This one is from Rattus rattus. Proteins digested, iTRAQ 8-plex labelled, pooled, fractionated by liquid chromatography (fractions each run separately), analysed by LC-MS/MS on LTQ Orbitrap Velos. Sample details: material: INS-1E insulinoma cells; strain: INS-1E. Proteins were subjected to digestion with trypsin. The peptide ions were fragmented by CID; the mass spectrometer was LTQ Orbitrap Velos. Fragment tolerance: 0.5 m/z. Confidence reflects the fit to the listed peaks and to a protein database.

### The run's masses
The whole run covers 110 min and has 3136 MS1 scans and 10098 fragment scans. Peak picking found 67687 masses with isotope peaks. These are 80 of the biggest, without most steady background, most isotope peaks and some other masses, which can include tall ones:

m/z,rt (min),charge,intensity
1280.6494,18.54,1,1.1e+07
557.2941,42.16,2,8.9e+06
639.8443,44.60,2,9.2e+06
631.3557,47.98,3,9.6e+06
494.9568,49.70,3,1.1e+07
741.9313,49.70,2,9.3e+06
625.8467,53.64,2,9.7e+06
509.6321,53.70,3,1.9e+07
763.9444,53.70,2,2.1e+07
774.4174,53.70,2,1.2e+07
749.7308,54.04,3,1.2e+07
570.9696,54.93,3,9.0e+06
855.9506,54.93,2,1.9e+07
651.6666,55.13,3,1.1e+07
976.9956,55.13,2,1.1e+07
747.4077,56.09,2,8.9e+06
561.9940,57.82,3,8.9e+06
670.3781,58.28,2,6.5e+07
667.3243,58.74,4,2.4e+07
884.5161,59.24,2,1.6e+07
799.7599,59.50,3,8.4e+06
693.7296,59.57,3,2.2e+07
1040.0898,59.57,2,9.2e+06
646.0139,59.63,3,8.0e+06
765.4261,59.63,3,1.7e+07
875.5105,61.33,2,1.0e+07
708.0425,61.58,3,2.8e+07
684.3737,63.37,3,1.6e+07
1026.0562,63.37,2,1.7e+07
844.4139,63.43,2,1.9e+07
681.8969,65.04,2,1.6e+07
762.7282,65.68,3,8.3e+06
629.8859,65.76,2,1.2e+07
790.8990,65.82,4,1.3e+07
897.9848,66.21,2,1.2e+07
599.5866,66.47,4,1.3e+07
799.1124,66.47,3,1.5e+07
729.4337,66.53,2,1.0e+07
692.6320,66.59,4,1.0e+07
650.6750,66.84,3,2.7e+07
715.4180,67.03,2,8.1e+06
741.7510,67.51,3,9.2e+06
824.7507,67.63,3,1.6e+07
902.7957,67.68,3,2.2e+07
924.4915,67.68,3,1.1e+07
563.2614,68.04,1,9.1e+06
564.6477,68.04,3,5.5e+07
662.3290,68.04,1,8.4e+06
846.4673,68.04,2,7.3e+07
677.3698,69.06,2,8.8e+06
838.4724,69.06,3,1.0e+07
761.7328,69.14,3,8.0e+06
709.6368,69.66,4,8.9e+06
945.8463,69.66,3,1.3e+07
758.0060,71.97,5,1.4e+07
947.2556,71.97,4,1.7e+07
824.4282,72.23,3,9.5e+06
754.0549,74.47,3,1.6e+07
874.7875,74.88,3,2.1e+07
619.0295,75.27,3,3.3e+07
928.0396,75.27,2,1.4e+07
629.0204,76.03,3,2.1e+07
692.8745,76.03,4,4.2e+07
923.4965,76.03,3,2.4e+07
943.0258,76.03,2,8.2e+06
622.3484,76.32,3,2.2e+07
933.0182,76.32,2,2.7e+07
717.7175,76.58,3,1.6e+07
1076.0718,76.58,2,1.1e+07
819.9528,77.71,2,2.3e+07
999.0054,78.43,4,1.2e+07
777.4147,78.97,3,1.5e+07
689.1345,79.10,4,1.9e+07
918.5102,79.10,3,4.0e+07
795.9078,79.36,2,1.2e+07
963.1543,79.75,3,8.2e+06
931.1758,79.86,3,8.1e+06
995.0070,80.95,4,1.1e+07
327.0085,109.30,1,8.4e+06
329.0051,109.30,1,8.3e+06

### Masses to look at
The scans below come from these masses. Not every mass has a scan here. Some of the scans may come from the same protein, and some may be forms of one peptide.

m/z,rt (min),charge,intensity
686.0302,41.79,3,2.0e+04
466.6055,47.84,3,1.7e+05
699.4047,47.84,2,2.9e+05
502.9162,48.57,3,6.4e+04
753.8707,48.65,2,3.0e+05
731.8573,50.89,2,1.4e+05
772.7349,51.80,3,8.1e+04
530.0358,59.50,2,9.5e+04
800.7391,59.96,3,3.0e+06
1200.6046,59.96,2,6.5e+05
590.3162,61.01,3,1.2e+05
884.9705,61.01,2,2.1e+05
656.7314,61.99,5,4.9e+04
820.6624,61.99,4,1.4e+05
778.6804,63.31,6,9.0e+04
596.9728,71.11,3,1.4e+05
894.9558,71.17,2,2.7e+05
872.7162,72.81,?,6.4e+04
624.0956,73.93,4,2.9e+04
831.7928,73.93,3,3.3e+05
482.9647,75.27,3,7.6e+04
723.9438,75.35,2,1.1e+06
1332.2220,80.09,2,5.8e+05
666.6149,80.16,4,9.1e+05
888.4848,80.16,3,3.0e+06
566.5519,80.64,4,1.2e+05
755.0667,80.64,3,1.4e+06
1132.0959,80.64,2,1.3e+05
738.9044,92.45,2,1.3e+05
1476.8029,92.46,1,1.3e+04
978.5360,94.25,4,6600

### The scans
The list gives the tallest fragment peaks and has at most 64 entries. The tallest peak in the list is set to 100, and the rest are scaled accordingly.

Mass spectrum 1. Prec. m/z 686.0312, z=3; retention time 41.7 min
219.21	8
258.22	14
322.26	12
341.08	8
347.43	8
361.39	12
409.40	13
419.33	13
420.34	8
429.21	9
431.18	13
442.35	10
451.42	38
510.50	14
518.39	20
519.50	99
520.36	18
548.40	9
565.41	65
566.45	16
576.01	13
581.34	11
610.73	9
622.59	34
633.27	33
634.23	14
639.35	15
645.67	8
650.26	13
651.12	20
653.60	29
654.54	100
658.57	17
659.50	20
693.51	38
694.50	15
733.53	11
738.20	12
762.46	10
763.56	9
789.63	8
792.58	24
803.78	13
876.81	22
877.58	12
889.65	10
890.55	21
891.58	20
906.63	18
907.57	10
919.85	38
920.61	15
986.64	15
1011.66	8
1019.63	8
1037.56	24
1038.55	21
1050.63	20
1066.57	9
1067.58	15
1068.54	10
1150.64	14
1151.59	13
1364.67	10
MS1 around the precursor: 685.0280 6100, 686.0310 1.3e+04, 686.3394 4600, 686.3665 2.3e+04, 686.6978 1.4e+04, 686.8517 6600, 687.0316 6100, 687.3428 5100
Fragment annotation: 451.42 [y1 +K(itraq8)], 565.41 [y2 +N], 693.51 [y3 +Q], 347.43 [y3++], 792.58 [y4 +V], 906.63 [y5 +N], 762.46 [y10++], 1037.56 [b6], 519.50 [b6++], 1150.64 [b7 +L], 633.27 [b8++ +N], 548.40 [y2-NH3], 510.50 [y6++ or b6-H2O++], 576.01 [b7++ or y7++], 803.78 [b11++ or y11-NH3++], 566.45 [y2 isotope], 694.50 [y3 isotope], 907.57 [y5 isotope]
Peptide: (itraq8)-EVDEQ(deam)MLNVQNK(itraq8)
Est. probability: 75%
Alternatives: (itraq8)-EVDEQMLN(deam)VQNK(itraq8) (10%)
Source protein: Tubulin beta-5 chain (Tubb5, P69897, Rattus norvegicus) (or a close relative)

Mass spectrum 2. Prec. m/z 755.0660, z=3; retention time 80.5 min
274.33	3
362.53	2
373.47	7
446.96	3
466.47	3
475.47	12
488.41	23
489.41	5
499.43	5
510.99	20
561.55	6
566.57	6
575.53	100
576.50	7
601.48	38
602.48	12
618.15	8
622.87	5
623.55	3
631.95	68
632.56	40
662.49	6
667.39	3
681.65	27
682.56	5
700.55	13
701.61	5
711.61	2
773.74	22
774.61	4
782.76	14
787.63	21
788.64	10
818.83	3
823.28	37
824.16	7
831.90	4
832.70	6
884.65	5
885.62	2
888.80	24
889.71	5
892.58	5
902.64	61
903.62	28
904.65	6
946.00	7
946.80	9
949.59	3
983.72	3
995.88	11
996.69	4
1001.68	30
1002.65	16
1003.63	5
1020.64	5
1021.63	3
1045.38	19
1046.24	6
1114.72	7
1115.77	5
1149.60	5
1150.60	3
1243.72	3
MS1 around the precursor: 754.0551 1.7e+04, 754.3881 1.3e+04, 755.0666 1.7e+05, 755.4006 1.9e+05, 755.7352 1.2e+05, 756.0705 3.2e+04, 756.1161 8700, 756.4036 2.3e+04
Fragment annotation: 274.33 [y2 +VR], 488.41 [y4 +DV], 601.48 [y5 +L], 700.55 [y6 +V], 787.63 [y7 +S], 902.64 [y8 +D], 1001.68 [y9 +V], 1114.72 [y10 +L], 1243.72 [y11 +E], 499.43 [b2 +(itraq8)-GH], 662.49 [b3 +Y], 892.58 [b5 +TE], 446.96 [b5++], 949.59 [b6 +G], 475.47 [b6++], 1020.64 [b7 +A], 510.99 [b7++], 1149.60 [b8 +E], 575.53 [b8++], 631.95 [b9++ +L], 681.65 [b10++ +V], 782.76 [b12++ +DS], 888.80 [b14++ +VL], 946.00 [b15++ +D], 995.88 [b16++ +V], 1045.38 [b17++ +V], 884.65 [y8-H2O], 773.74 [b12-H2O++], 823.28 [b13-H2O++], 489.41 [y4 isotope], 602.48 [y5 isotope], 701.61 [y6 isotope], 788.64 [y7 isotope], 903.62 [y8 isotope], 1002.65 [y9 isotope], 1021.63 [b7 isotope], 1115.77 [y10 isotope], 1150.60 [b8 isotope]
Peptide: (itraq8)-GHYTEGAELVDSVLDVVR
Est. probability: 99%
Source protein: Tubulin beta-5 chain (Tubb5, P69897, Rattus norvegicus) (or a close relative)

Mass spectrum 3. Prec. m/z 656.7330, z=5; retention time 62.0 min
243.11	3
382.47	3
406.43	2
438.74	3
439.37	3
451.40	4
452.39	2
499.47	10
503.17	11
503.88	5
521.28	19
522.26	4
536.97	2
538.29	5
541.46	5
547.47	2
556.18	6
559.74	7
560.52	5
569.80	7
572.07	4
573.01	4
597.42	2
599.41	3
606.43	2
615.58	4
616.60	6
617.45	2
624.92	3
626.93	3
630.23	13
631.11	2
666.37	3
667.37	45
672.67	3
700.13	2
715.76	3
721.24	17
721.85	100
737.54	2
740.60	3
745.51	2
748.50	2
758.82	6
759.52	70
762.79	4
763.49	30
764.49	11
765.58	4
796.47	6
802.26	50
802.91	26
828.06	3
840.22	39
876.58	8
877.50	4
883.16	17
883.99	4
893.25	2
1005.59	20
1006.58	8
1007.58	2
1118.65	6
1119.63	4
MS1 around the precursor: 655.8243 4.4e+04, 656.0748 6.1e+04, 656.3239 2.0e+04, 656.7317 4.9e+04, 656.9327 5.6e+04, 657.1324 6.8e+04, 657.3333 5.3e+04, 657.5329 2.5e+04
Fragment annotation: 667.37 [y14+++], 759.52 [y16+++ +IY], 802.26 [y17+++ +E], 840.22 [y18+++ +L], 883.16 [y19+++ +E], 406.43 [b1 +(itraq8)-T], 521.28 [b2 +D], 763.49 [b4 +IE], 876.58 [b5 +L], 1005.59 [b6 +E], 1118.65 [b7 +I], 745.51 [b4-H2O], 606.43 [a3], 503.17 [b2-H2O or b6++], 522.26 [b2 isotope], 764.49 [b4 isotope], 877.50 [b5 isotope], 1006.58 [b6 isotope], 1119.63 [b7 isotope]
Peptide: (itraq8)-TDIELEIYGM(ox)EGIPEK(itraq8)DM(ox)DERR
Est. probability: 99%
Source protein: RCG33491, isoform CRA_a (Zfp207, A6HHB3, Rattus norvegicus)

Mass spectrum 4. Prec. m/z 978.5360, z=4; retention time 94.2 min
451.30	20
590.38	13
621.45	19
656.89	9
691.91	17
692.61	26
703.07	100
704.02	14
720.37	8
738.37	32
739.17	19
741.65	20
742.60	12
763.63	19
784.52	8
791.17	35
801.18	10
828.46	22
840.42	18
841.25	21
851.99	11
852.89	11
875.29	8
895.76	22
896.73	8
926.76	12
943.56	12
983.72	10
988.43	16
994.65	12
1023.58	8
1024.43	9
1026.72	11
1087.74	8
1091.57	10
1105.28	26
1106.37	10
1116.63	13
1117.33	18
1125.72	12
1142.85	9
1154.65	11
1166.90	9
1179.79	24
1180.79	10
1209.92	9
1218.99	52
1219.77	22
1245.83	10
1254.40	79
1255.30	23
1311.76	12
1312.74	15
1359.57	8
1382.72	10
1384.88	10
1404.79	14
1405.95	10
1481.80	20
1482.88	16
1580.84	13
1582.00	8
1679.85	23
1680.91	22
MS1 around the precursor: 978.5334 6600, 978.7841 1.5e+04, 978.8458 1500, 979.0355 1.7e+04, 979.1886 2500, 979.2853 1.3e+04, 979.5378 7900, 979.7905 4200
Fragment annotation: 451.30 [y1 +K(itraq8)], 621.45 [y3 +GL], 692.61 [y4 +A], 763.63 [y5 +A], 926.76 [y6 +Y], 983.72 [y7 +G], 1179.79 [y9 +PV], 590.38 [y9++], 1404.79 [y11 +PQ], 703.07 [y11++], 1023.58 [y18++], 1116.63 [y20++ +GE], 994.65 [b6], 1311.76 [b9 +FGL], 1382.72 [b10 +A], 1481.80 [b11 +V], 1580.84 [b12 +V], 791.17 [b12++], 1679.85 [b13 +V], 1105.28 [b19++], 1218.99 [b21++ +NI], 1254.40 [b22++ +A], 1209.92 [b21-H2O++], 738.37 [y12++ or a4], 988.43 [y17++ or b17-H2O++], 1180.79 [y9 isotope], 1405.95 [y11 isotope], 1482.88 [b11 isotope], 1582.00 [b12 isotope], 1680.91 [b13 isotope]
Peptide: (itraq8)-DAFQEVFGLAVVVGEAGQSNIAPQPVGYAAGLK(itraq8)
Est. probability: 99%
Source protein: Protein PRRC1 (Prrc1, Q3T1I4, Rattus norvegicus)

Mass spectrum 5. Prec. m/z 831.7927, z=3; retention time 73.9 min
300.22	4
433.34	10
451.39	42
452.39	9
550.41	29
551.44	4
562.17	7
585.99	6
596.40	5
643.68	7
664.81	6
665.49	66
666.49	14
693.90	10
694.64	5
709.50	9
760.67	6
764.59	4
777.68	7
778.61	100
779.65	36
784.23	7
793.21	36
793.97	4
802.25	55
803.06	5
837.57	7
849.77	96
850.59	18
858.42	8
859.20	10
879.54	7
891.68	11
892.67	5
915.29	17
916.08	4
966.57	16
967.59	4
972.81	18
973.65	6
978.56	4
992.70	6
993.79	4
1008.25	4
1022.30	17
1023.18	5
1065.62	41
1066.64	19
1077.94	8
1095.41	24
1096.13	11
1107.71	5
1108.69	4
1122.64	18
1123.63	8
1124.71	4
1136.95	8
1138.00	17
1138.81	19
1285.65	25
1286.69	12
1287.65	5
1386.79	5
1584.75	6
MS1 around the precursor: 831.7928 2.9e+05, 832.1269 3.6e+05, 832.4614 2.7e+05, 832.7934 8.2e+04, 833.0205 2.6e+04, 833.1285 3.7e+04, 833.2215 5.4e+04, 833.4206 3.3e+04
Fragment annotation: 451.39 [y1 +K(itraq8)], 550.41 [y2 +V], 665.49 [y3 +D], 778.61 [y4 +L], 891.68 [y5 +I], 992.70 [y6 +T], 1107.71 [y7 +D], 764.59 [y11++], 433.34 [b1 +(itraq8)-Q], 596.40 [b2 +Y], 709.50 [b3 +L], 837.57 [b4 +Q], 966.57 [b5 +E], 1065.62 [b6 +V], 1122.64 [b7 +G], 1285.65 [b8 +Y], 1386.79 [b9 +T], 693.90 [b9++], 802.25 [b11++ +DT], 858.42 [b12++ +I], 915.29 [b13++ +L], 972.81 [b14++ +D], 1584.75 [b11-H2O], 793.21 [b11-H2O++], 849.77 [b12-H2O++], 1022.30 [b15++ or y15-H2O++], 452.39 [y1 isotope], 551.44 [y2 isotope], 666.49 [y3 isotope], 779.65 [y4 isotope], 892.67 [y5 isotope], 967.59 [b5 isotope], 993.79 [y6 isotope], 1066.64 [b6 isotope], 1108.69 [y7 isotope], 1123.63 [b7 isotope], 1286.69 [b8 isotope]
Peptide: (itraq8)-QYLQEVGYTDTILDVK(itraq8)
Est. probability: 99%
Source protein: Striatin (Strn, P70483, Rattus norvegicus)

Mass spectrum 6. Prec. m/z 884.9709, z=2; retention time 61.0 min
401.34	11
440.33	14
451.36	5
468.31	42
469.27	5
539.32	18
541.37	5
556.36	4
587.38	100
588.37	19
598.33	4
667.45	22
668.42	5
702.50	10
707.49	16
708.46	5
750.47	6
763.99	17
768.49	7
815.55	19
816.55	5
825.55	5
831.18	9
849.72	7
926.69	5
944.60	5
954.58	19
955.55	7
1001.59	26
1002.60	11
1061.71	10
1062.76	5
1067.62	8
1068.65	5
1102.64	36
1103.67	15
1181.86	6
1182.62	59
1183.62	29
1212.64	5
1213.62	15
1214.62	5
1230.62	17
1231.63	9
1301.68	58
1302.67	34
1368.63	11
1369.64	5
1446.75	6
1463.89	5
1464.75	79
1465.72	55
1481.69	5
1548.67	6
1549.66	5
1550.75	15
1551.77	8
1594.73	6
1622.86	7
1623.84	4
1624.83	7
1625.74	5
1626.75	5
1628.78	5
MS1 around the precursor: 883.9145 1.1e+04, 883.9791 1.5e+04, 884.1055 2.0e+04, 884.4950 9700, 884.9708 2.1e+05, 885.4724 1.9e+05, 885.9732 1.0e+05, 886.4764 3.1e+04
Fragment annotation: 401.34 [y3 +LLR], 587.38 [y5 +GE], 702.50 [y6 +D], 815.55 [y7 +I], 944.60 [y8 +E], 1001.59 [y9 +G], 1102.64 [y10 +T], 1230.62 [y11 +Q], 1301.68 [y12 +A], 468.31 [b1 +(itraq8)-Y], 539.32 [b2 +A], 667.45 [b3 +Q], 768.49 [b4 +T], 825.55 [b5 +G], 954.58 [b6 +E], 1067.62 [b7 +I], 1182.62 [b8 +D], 1368.63 [b10 +GE], 1481.69 [b11 +L], 1594.73 [b12 +L], 1212.64 [y11-H2O], 1213.62 [y11-NH3], 750.47 [b4-H2O], 1463.89 [b11-H2O], 1464.75 [b11-NH3], 440.33 [a1], 469.27 [b1 isotope], 588.37 [y5 isotope], 668.42 [b3 isotope], 816.55 [y7 isotope], 955.55 [b6 isotope], 1002.60 [y9 isotope], 1068.65 [b7 isotope], 1103.67 [y10 isotope], 1183.62 [b8 isotope], 1214.62 [y11-NH3 isotope], 1231.63 [y11 isotope], 1302.67 [y12 isotope], 1369.64 [b10 isotope], 1465.72 [b11-NH3 isotope]
Peptide: (itraq8)-YAQTGEIDGELLR
Est. probability: 99%
Source protein: MTCL family member 3 (Mtcl3, A0ABK0L8H3, Rattus norvegicus)

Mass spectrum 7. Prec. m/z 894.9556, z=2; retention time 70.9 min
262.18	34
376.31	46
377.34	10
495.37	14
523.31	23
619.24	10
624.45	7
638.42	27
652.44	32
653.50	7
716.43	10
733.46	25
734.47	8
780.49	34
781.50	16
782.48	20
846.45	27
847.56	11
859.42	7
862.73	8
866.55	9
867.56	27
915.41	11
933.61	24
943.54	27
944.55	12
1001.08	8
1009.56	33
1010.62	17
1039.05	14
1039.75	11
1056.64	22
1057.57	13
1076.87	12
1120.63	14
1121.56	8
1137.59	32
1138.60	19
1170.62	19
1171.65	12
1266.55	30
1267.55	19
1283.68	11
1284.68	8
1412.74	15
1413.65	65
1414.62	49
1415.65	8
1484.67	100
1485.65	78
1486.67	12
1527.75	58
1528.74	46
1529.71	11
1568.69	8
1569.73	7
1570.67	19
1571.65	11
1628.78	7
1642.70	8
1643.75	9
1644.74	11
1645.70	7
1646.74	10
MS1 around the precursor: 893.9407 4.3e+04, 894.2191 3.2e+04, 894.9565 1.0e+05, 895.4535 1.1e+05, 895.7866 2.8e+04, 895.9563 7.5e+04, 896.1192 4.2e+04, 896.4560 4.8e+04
Fragment annotation: 262.18 [y2 +SR], 619.24 [y5 +LED], 733.46 [y6 +N], 846.45 [y7 +L], 1009.56 [y8 +Y], 1137.59 [y9 +Q], 1266.55 [y10 +E], 1413.65 [y11 +F], 376.31 [b1 +(itraq8)-A], 523.31 [b2 +F], 652.44 [b3 +E], 780.49 [b4 +Q], 943.54 [b5 +Y], 1056.64 [b6 +L], 1170.62 [b7 +N], 1283.68 [b8 +L], 1412.74 [b9 +E], 1527.75 [b10 +D], 716.43 [y6-NH3], 1120.63 [y9-NH3], 495.37 [a2], 624.45 [a3], 653.50 [b3 isotope], 734.47 [y6 isotope], 781.50 [b4 isotope], 847.56 [y7 isotope], 944.55 [b5 isotope], 1010.62 [y8 isotope], 1057.57 [b6 isotope], 1121.56 [y9-NH3 isotope], 1138.60 [y9 isotope], 1171.65 [b7 isotope], 1267.55 [y10 isotope], 1284.68 [b8 isotope], 1414.62 [y11 isotope], 1528.74 [b10 isotope]
Peptide: (itraq8)-AFEQYLNLEDSR
Est. probability: 99%
Source protein: TBC1 domain family member 7 (Tbc1d7, A0ABK0M1L8, Rattus norvegicus)

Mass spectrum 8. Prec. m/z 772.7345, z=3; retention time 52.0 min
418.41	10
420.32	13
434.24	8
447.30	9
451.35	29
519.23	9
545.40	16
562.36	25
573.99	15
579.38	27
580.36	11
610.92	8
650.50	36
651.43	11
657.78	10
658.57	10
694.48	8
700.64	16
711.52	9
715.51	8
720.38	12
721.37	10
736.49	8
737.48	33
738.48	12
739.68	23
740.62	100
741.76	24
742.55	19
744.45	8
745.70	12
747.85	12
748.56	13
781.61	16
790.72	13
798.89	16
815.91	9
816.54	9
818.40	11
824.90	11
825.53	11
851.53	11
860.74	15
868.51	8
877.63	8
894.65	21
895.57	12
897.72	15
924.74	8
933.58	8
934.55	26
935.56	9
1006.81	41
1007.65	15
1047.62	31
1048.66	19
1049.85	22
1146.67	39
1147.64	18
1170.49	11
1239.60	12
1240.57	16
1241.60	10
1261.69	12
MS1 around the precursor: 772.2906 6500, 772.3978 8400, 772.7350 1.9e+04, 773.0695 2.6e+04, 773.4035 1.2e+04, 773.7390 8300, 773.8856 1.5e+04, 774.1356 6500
Fragment annotation: 451.35 [y1 +K(itraq8)], 579.38 [y2 +Q], 650.50 [y3 +A], 737.48 [y4 +S], 895.57 [y6 +GT], 418.41 [b1 +(itraq8)-L], 934.55 [b6], 1047.62 [b7 +L], 1146.67 [b8 +V], 573.99 [b8++], 1261.69 [b9 +D], 711.52 [b10++ +C(cam)], 933.58 [b15++], 562.36 [y2-NH3], 781.61 [b12-H2O++], 580.36 [y2 isotope], 651.43 [y3 isotope], 738.48 [y4 isotope], 935.56 [b6 isotope], 1048.66 [b7 isotope], 1147.64 [b8 isotope]
Peptide: (itraq8)-LNSEGELVDC(cam)GTSAQK(itraq8)
Est. probability: 99%
Source protein: Sepiapterin reductase (Spr, P18297, Rattus norvegicus)

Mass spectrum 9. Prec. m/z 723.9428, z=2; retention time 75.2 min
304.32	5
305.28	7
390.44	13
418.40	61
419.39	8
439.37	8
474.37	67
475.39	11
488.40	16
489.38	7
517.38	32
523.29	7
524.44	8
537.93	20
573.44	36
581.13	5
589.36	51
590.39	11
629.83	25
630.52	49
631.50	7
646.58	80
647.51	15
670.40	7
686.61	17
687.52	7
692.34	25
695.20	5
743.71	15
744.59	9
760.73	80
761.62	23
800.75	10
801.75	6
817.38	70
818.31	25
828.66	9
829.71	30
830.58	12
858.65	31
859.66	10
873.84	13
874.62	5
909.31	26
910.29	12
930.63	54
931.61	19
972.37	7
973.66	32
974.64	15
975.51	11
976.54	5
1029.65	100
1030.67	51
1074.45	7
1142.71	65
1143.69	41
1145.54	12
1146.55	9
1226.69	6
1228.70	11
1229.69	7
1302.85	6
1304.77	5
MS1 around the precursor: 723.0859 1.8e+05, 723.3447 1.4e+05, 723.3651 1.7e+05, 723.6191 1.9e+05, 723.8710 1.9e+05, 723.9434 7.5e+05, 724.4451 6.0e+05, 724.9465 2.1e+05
Fragment annotation: 474.37 [y4], 589.36 [y5 +D], 817.38 [y7 +ID], 930.63 [y8 +L], 1029.65 [y9 +V], 418.40 [b1 +(itraq8)-I], 517.38 [b2 +V], 630.52 [b3 +L], 743.71 [b4 +I], 858.65 [b5 +D], 973.66 [b6 +D], 390.44 [a1], 419.39 [b1 isotope], 475.39 [y4 isotope], 590.39 [y5 isotope], 631.50 [b3 isotope], 744.59 [b4 isotope], 818.31 [y7 isotope], 859.66 [b5 isotope], 931.61 [y8 isotope], 974.64 [b6 isotope], 1030.67 [y9 isotope]
Peptide: (itraq8)-IVLIDDSIVR
Est. probability: 99%
Source protein: Amidophosphoribosyltransferase (Ppat, P35433, Rattus norvegicus)

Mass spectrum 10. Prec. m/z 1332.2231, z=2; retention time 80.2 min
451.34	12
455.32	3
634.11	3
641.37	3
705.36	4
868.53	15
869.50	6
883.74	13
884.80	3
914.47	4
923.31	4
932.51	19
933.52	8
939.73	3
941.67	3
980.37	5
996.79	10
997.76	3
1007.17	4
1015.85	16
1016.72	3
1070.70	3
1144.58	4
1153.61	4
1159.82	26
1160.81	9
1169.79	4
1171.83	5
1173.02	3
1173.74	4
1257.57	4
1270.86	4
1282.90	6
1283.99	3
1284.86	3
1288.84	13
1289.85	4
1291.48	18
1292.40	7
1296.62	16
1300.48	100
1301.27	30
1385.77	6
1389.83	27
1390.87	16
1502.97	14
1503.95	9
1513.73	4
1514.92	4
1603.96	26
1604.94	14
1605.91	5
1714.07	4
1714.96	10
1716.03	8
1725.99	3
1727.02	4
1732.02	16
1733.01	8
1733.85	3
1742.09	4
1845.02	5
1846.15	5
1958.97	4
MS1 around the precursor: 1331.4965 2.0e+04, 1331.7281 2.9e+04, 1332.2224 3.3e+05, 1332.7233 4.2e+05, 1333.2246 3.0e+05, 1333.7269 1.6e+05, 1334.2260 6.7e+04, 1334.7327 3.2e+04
Fragment annotation: 451.34 [y1 +K(itraq8)], 883.74 [y2 +K(itraq8)], 996.79 [y3 +L], 1159.82 [y4 +Y], 1288.84 [y5 +E], 1389.83 [y6 +T], 1502.97 [y7 +L], 1603.96 [y8 +T], 1732.02 [y9 +Q], 1845.02 [y10 +L], 923.31 [y10++], 980.37 [y11++ +N], 1015.85 [y12++ +A], 634.11 [b5], 705.36 [b6 +A], 932.51 [b8 +NL], 1270.86 [y5-H2O], 1714.07 [y9-H2O], 1714.96 [y9-NH3], 914.47 [b8-H2O], 1144.58 [b10-NH3], 1257.57 [b11-NH3], 884.80 [y2 isotope], 933.52 [b8 isotope], 997.76 [y3 isotope], 1160.81 [y4 isotope], 1289.85 [y5 isotope], 1390.87 [y6 isotope], 1503.95 [y7 isotope], 1604.94 [y8 isotope], 1716.03 [y9-NH3 isotope], 1733.01 [y9 isotope], 1846.15 [y10 isotope]
Peptide: (ac)-M(ox)ELSDANLQTLTEYLK(itraq8)K(itraq8)
Est. probability: 99%
Source protein: Exportin-2 (Cse1l, A0ABK0L107, Rattus norvegicus)

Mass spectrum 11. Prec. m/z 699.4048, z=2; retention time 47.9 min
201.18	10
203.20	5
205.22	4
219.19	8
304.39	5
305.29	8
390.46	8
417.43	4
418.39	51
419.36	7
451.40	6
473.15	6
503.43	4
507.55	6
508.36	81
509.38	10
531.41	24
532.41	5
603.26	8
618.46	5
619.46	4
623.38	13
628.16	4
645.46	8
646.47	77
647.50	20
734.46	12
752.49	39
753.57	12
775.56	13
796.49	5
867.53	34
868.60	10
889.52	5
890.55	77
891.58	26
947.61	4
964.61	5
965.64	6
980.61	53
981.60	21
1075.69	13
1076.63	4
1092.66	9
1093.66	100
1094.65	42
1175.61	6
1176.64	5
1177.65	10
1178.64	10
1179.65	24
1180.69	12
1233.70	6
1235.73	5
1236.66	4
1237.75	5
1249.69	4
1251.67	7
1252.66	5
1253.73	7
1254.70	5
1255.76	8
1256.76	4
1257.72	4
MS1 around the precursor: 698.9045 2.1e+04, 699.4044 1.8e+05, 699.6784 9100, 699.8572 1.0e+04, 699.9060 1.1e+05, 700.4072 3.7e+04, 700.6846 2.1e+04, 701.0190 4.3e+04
Fragment annotation: 451.40 [y1 +K(itraq8)], 508.36 [y2 +G], 623.38 [y3 +D], 752.49 [y4 +E], 867.53 [y5 +D], 980.61 [y6 +L], 418.39 [b1 +(itraq8)-L], 531.41 [b2 +L], 646.47 [b3 +D], 775.56 [b4 +E], 890.55 [b5 +D], 947.61 [b6 +G], 734.46 [y4-H2O], 390.46 [a1], 503.43 [a2], 618.46 [a3], 419.36 [b1 isotope], 509.38 [y2 isotope], 532.41 [b2 isotope], 647.50 [b3 isotope], 753.57 [y4 isotope], 868.60 [y5 isotope], 891.58 [b5 isotope], 981.60 [y6 isotope]
Peptide: (itraq8)-LLDEDGK(itraq8)
Est. probability: 99%
Source protein: Beta-glucuronidase (Gusb, P06760, Rattus norvegicus)

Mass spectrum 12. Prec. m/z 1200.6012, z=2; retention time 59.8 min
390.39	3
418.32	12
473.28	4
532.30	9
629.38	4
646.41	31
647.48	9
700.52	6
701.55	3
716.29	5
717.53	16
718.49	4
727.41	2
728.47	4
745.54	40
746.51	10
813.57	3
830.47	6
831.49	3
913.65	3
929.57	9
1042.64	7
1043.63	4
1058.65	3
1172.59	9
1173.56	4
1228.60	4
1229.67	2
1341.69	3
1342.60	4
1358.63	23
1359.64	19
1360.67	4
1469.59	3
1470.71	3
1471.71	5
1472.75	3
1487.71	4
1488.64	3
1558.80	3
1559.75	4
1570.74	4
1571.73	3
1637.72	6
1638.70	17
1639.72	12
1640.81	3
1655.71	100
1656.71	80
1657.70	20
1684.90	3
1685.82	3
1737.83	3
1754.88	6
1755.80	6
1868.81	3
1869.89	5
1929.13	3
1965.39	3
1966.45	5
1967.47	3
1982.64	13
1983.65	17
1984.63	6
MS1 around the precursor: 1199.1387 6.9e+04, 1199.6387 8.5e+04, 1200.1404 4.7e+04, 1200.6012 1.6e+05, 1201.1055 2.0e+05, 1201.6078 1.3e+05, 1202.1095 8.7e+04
Fragment annotation: 473.28 [y4], 716.29 [y6 +NE], 830.47 [y7 +N], 929.57 [y8 +V], 1058.65 [y9 +E], 1172.59 [y10 +N], 1358.63 [y12 +GE], 1487.71 [y13 +E], 1558.80 [y14 +A], 1655.71 [y15 +P], 1754.88 [y16 +V], 1868.81 [y17 +N], 418.32 [b1 +(itraq8)-I], 532.30 [b2 +N], 646.41 [b3 +N], 745.54 [b4 +V], 913.65 [b6 +PA], 1042.64 [b7 +E], 1228.60 [b9 +GE], 1342.60 [b10 +N], 1471.71 [b11 +E], 1570.74 [b12 +V], 1684.90 [b13 +N], 1341.69 [y12-NH3], 1470.71 [y13-NH3], 1637.72 [y15-H2O], 1638.70 [y15-NH3], 1737.83 [y16-NH3], 629.38 [b3-NH3], 727.41 [b4-H2O], 728.47 [b4-NH3], 390.39 [a1], 717.53 [a4], 647.48 [b3 isotope], 746.51 [b4 isotope], 831.49 [y7 isotope], 1043.63 [b7 isotope], 1173.56 [y10 isotope], 1229.67 [b9 isotope], 1359.64 [y12 isotope], 1472.75 [b11 isotope], 1488.64 [y13 isotope], 1559.75 [y14 isotope], 1571.73 [b12 isotope], 1639.72 [y15-NH3 isotope], 1656.71 [y15 isotope], 1685.82 [b13 isotope], 1755.80 [y16 isotope]
Peptide: (itraq8)-INNVPAEGENEVNNELANR
Est. probability: 99%
Source protein: Fam49b protein (Cyrib, B2GUZ9, Rattus norvegicus)

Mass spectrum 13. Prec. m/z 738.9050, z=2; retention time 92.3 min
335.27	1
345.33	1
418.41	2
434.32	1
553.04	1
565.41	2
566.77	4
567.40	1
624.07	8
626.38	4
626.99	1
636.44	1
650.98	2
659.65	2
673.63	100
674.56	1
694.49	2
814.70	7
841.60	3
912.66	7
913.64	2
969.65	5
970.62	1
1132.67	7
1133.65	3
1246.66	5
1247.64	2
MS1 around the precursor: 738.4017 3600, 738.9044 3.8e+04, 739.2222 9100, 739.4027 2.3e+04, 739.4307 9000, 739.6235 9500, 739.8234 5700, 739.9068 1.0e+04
Fragment annotation: 345.33 [y3 +NVL], 636.44 [y6 +AGY], 418.41 [b1 +(itraq8)-L], 694.49 [b3 +FE], 841.60 [b4 +F], 912.66 [b5 +A], 969.65 [b6 +G], 1132.67 [b7 +Y], 1246.66 [b8 +N], 913.64 [b5 isotope], 970.62 [b6 isotope], 1133.65 [b7 isotope], 1247.64 [b8 isotope]
Peptide: (itraq8)-LFEFAGYNVL
Est. probability: 99%
Source protein: Arginine--tRNA ligase, cytoplasmic (Rars1, P40329, Rattus norvegicus)

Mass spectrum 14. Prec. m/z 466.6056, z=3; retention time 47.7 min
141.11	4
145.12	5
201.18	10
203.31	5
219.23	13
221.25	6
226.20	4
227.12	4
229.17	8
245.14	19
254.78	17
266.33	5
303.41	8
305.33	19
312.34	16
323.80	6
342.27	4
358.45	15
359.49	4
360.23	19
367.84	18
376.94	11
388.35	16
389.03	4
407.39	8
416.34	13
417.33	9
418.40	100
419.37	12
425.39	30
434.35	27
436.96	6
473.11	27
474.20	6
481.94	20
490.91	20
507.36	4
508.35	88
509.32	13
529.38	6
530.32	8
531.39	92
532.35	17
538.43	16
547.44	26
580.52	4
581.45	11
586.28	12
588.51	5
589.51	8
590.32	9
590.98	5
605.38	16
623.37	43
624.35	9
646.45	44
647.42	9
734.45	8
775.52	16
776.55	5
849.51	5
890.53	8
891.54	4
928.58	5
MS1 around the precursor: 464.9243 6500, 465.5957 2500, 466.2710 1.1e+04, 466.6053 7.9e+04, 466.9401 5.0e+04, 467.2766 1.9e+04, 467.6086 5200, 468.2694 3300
The same neutral mass as scan 11, at another charge and at about the same time. Recurring here: scan 11's b1, b2, b3, b4, b5, y2 and y3.
Fragment annotation: 226.20 [y1++ +K(itraq8)], 508.35 [y2 +G], 254.78 [y2++], 623.37 [y3 +D], 312.34 [y3++], 376.94 [y4++ +E], 490.91 [y6++ +LD], 418.40 [b1 +(itraq8)-L], 531.39 [b2 +L], 646.45 [b3 +D], 775.52 [b4 +E], 388.35 [b4++], 890.53 [b5 +D], 605.38 [y3-H2O], 734.45 [y4-H2O], 367.84 [y4-H2O++], 849.51 [y5-H2O], 425.39 [y5-H2O++], 481.94 [y6-H2O++], 436.96 [b5-H2O++], 434.35 [y5++ or y1-NH3], 419.37 [b1 isotope], 509.32 [y2 isotope], 532.35 [b2 isotope], 624.35 [y3 isotope], 647.42 [b3 isotope], 776.55 [b4 isotope], 891.54 [b5 isotope]
Peptide: (itraq8)-LLDEDGK(itraq8)
Est. probability: 99%
Source protein: Beta-glucuronidase (Gusb, P06760, Rattus norvegicus)

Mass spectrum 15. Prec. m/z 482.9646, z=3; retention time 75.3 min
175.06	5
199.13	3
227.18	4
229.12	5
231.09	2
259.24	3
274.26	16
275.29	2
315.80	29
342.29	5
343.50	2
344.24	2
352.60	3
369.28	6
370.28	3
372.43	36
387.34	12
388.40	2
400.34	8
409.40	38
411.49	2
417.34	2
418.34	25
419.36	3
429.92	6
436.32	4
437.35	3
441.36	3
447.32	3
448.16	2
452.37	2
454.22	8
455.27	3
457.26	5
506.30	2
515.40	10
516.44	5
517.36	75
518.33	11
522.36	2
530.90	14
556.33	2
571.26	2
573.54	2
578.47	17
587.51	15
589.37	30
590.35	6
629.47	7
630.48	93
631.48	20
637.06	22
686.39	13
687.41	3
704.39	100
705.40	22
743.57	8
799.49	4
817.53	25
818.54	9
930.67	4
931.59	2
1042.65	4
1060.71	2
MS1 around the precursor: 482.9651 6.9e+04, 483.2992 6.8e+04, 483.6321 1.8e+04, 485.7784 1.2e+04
The same neutral mass as scan 9, at another charge and at about the same time. Shared peaks include that scan's b1, b2, b3, b4, y5, y7 and y8.
Fragment annotation: 175.06 [y1 +R], 274.26 [y2 +V], 387.34 [y3 +I], 589.37 [y5 +DS], 704.39 [y6 +D], 817.53 [y7 +I], 409.40 [y7++], 930.67 [y8 +L], 515.40 [y9++ +V], 418.34 [b1 +(itraq8)-I], 517.36 [b2 +V], 630.48 [b3 +L], 315.80 [b3++], 743.57 [b4 +I], 372.43 [b4++], 429.92 [b5++ +D], 1060.71 [b7 +DS], 530.90 [b7++], 587.51 [b8++ +I], 637.06 [b9++ +V], 369.28 [y3-H2O], 686.39 [y6-H2O], 799.49 [y7-H2O], 400.34 [y7-H2O++], 1042.65 [b7-H2O], 578.47 [b8-H2O++], 388.40 [y3 isotope], 419.36 [b1 isotope], 518.33 [b2 isotope], 590.35 [y5 isotope], 631.48 [b3 isotope], 705.40 [y6 isotope], 818.54 [y7 isotope], 931.59 [y8 isotope]
Peptide: (itraq8)-IVLIDDSIVR
Est. probability: 99%
Source protein: Amidophosphoribosyltransferase (Ppat, P35433, Rattus norvegicus)

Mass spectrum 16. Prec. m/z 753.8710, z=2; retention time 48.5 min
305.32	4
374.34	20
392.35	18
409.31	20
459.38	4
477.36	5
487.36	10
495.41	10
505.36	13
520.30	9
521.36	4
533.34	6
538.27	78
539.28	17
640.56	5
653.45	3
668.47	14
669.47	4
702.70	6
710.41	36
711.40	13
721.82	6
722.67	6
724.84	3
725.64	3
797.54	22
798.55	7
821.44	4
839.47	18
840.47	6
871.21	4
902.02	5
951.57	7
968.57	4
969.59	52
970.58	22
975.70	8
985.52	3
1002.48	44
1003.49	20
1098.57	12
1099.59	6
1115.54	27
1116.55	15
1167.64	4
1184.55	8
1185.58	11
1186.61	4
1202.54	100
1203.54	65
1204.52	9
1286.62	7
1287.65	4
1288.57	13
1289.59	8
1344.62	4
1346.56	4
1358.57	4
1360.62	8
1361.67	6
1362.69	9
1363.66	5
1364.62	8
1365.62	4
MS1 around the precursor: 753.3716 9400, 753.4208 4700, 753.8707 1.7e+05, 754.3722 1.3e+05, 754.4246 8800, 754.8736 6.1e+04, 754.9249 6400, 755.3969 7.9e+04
Fragment annotation: 409.31 [y3 +SFR], 538.27 [y4 +E], 653.45 [y5 +D], 710.41 [y6 +G], 839.47 [y7 +E], 1002.48 [y8 +Y], 1115.54 [y9 +I], 392.35 [b1 +(itraq8)-S], 505.36 [b2 +I], 668.47 [b3 +Y], 797.54 [b4 +E], 969.59 [b6 +GD], 1098.57 [b7 +E], 1185.58 [b8 +S], 305.32 [y2-NH3], 520.30 [y4-H2O], 821.44 [y7-H2O], 985.52 [y8-NH3], 487.36 [b2-H2O], 951.57 [b6-H2O], 1167.64 [b8-H2O], 477.36 [a2], 640.56 [a3], 539.28 [y4 isotope], 669.47 [b3 isotope], 711.40 [y6 isotope], 798.55 [b4 isotope], 840.47 [y7 isotope], 970.58 [b6 isotope], 1003.49 [y8 isotope], 1099.59 [b7 isotope], 1116.55 [y9 isotope], 1186.61 [b8 isotope]
Peptide: (itraq8)-SIYEGDESFR
Est. probability: 99%
Source protein: RWD domain-containing protein 4 (Rwdd4, Q569B7, Rattus norvegicus)

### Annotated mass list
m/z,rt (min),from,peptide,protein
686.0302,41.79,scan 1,(itraq8)-EVDEQ(deam)MLNVQNK(itraq8) (site uncertain),Tubb5 (or a close relative)
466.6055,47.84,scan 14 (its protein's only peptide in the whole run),(itraq8)-LLDEDGK(itraq8),Gusb (rests on one peptide)
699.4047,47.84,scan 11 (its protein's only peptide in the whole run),(itraq8)-LLDEDGK(itraq8),Gusb (rests on one peptide)
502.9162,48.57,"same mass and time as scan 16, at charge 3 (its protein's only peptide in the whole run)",(itraq8)-SIYEGDESFR,Rwdd4 (rests on one peptide)
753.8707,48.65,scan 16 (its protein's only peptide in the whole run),(itraq8)-SIYEGDESFR,Rwdd4 (rests on one peptide)
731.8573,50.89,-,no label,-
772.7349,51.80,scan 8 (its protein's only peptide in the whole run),(itraq8)-LNSEGELVDC(cam)GTSAQK(itraq8),Spr (rests on one peptide)
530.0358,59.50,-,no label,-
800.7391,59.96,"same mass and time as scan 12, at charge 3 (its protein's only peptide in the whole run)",(itraq8)-INNVPAEGENEVNNELANR,Cyrib (rests on one peptide)
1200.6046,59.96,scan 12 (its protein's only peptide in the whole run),(itraq8)-INNVPAEGENEVNNELANR,Cyrib (rests on one peptide)
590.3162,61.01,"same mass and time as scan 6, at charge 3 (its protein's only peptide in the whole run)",(itraq8)-YAQTGEIDGELLR,Mtcl3 (rests on one peptide)
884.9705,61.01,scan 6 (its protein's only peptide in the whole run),(itraq8)-YAQTGEIDGELLR,Mtcl3 (rests on one peptide)
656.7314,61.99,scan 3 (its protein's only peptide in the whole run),(itraq8)-TDIELEIYGM(ox)EGIPEK(itraq8)DM(ox)DERR,Zfp207 (rests on one peptide)
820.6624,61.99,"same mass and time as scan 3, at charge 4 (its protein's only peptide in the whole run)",(itraq8)-TDIELEIYGM(ox)EGIPEK(itraq8)DM(ox)DERR,Zfp207 (rests on one peptide)
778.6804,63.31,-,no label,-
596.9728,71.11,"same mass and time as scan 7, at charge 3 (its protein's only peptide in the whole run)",(itraq8)-AFEQYLNLEDSR,Tbc1d7 (rests on one peptide)
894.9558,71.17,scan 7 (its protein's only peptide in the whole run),(itraq8)-AFEQYLNLEDSR,Tbc1d7 (rests on one peptide)
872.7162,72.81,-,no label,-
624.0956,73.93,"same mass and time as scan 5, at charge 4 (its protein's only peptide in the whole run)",(itraq8)-QYLQEVGYTDTILDVK(itraq8),Strn (rests on one peptide)
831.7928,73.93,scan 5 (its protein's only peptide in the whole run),(itraq8)-QYLQEVGYTDTILDVK(itraq8),Strn (rests on one peptide)
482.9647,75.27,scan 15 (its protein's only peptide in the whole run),(itraq8)-IVLIDDSIVR,Ppat (rests on one peptide)
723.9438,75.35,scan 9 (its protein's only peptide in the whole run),(itraq8)-IVLIDDSIVR,Ppat (rests on one peptide)
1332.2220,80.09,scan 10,(ac)-M(ox)ELSDANLQTLTEYLK(itraq8)K(itraq8),Cse1l
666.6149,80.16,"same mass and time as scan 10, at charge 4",(ac)-M(ox)ELSDANLQTLTEYLK(itraq8)K(itraq8),Cse1l
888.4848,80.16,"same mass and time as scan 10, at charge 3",(ac)-M(ox)ELSDANLQTLTEYLK(itraq8)K(itraq8),Cse1l
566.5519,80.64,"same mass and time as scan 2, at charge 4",(itraq8)-GHYTEGAELVDSVLDVVR,Tubb5 (or a close relative)
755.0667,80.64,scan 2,(itraq8)-GHYTEGAELVDSVLDVVR,Tubb5 (or a close relative)
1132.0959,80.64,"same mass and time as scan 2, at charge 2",(itraq8)-GHYTEGAELVDSVLDVVR,Tubb5 (or a close relative)
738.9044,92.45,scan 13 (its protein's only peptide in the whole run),(itraq8)-LFEFAGYNVL,Rars1 (rests on one peptide)
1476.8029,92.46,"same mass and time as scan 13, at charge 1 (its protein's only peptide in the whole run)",(itraq8)-LFEFAGYNVL,Rars1 (rests on one peptide)
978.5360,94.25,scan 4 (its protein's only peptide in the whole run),(itraq8)-DAFQEVFGLAVVVGEAGQSNIAPQPVGYAAGLK(itraq8),Prrc1 (rests on one peptide)

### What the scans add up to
- Scans 1 and 2: 2 peptides of Tubulin beta-5 chain (Tubb5, P69897, Rattus norvegicus). These scans cover residues 104-121 and 325-336 of its 444 residues. Each could also come from a close relative.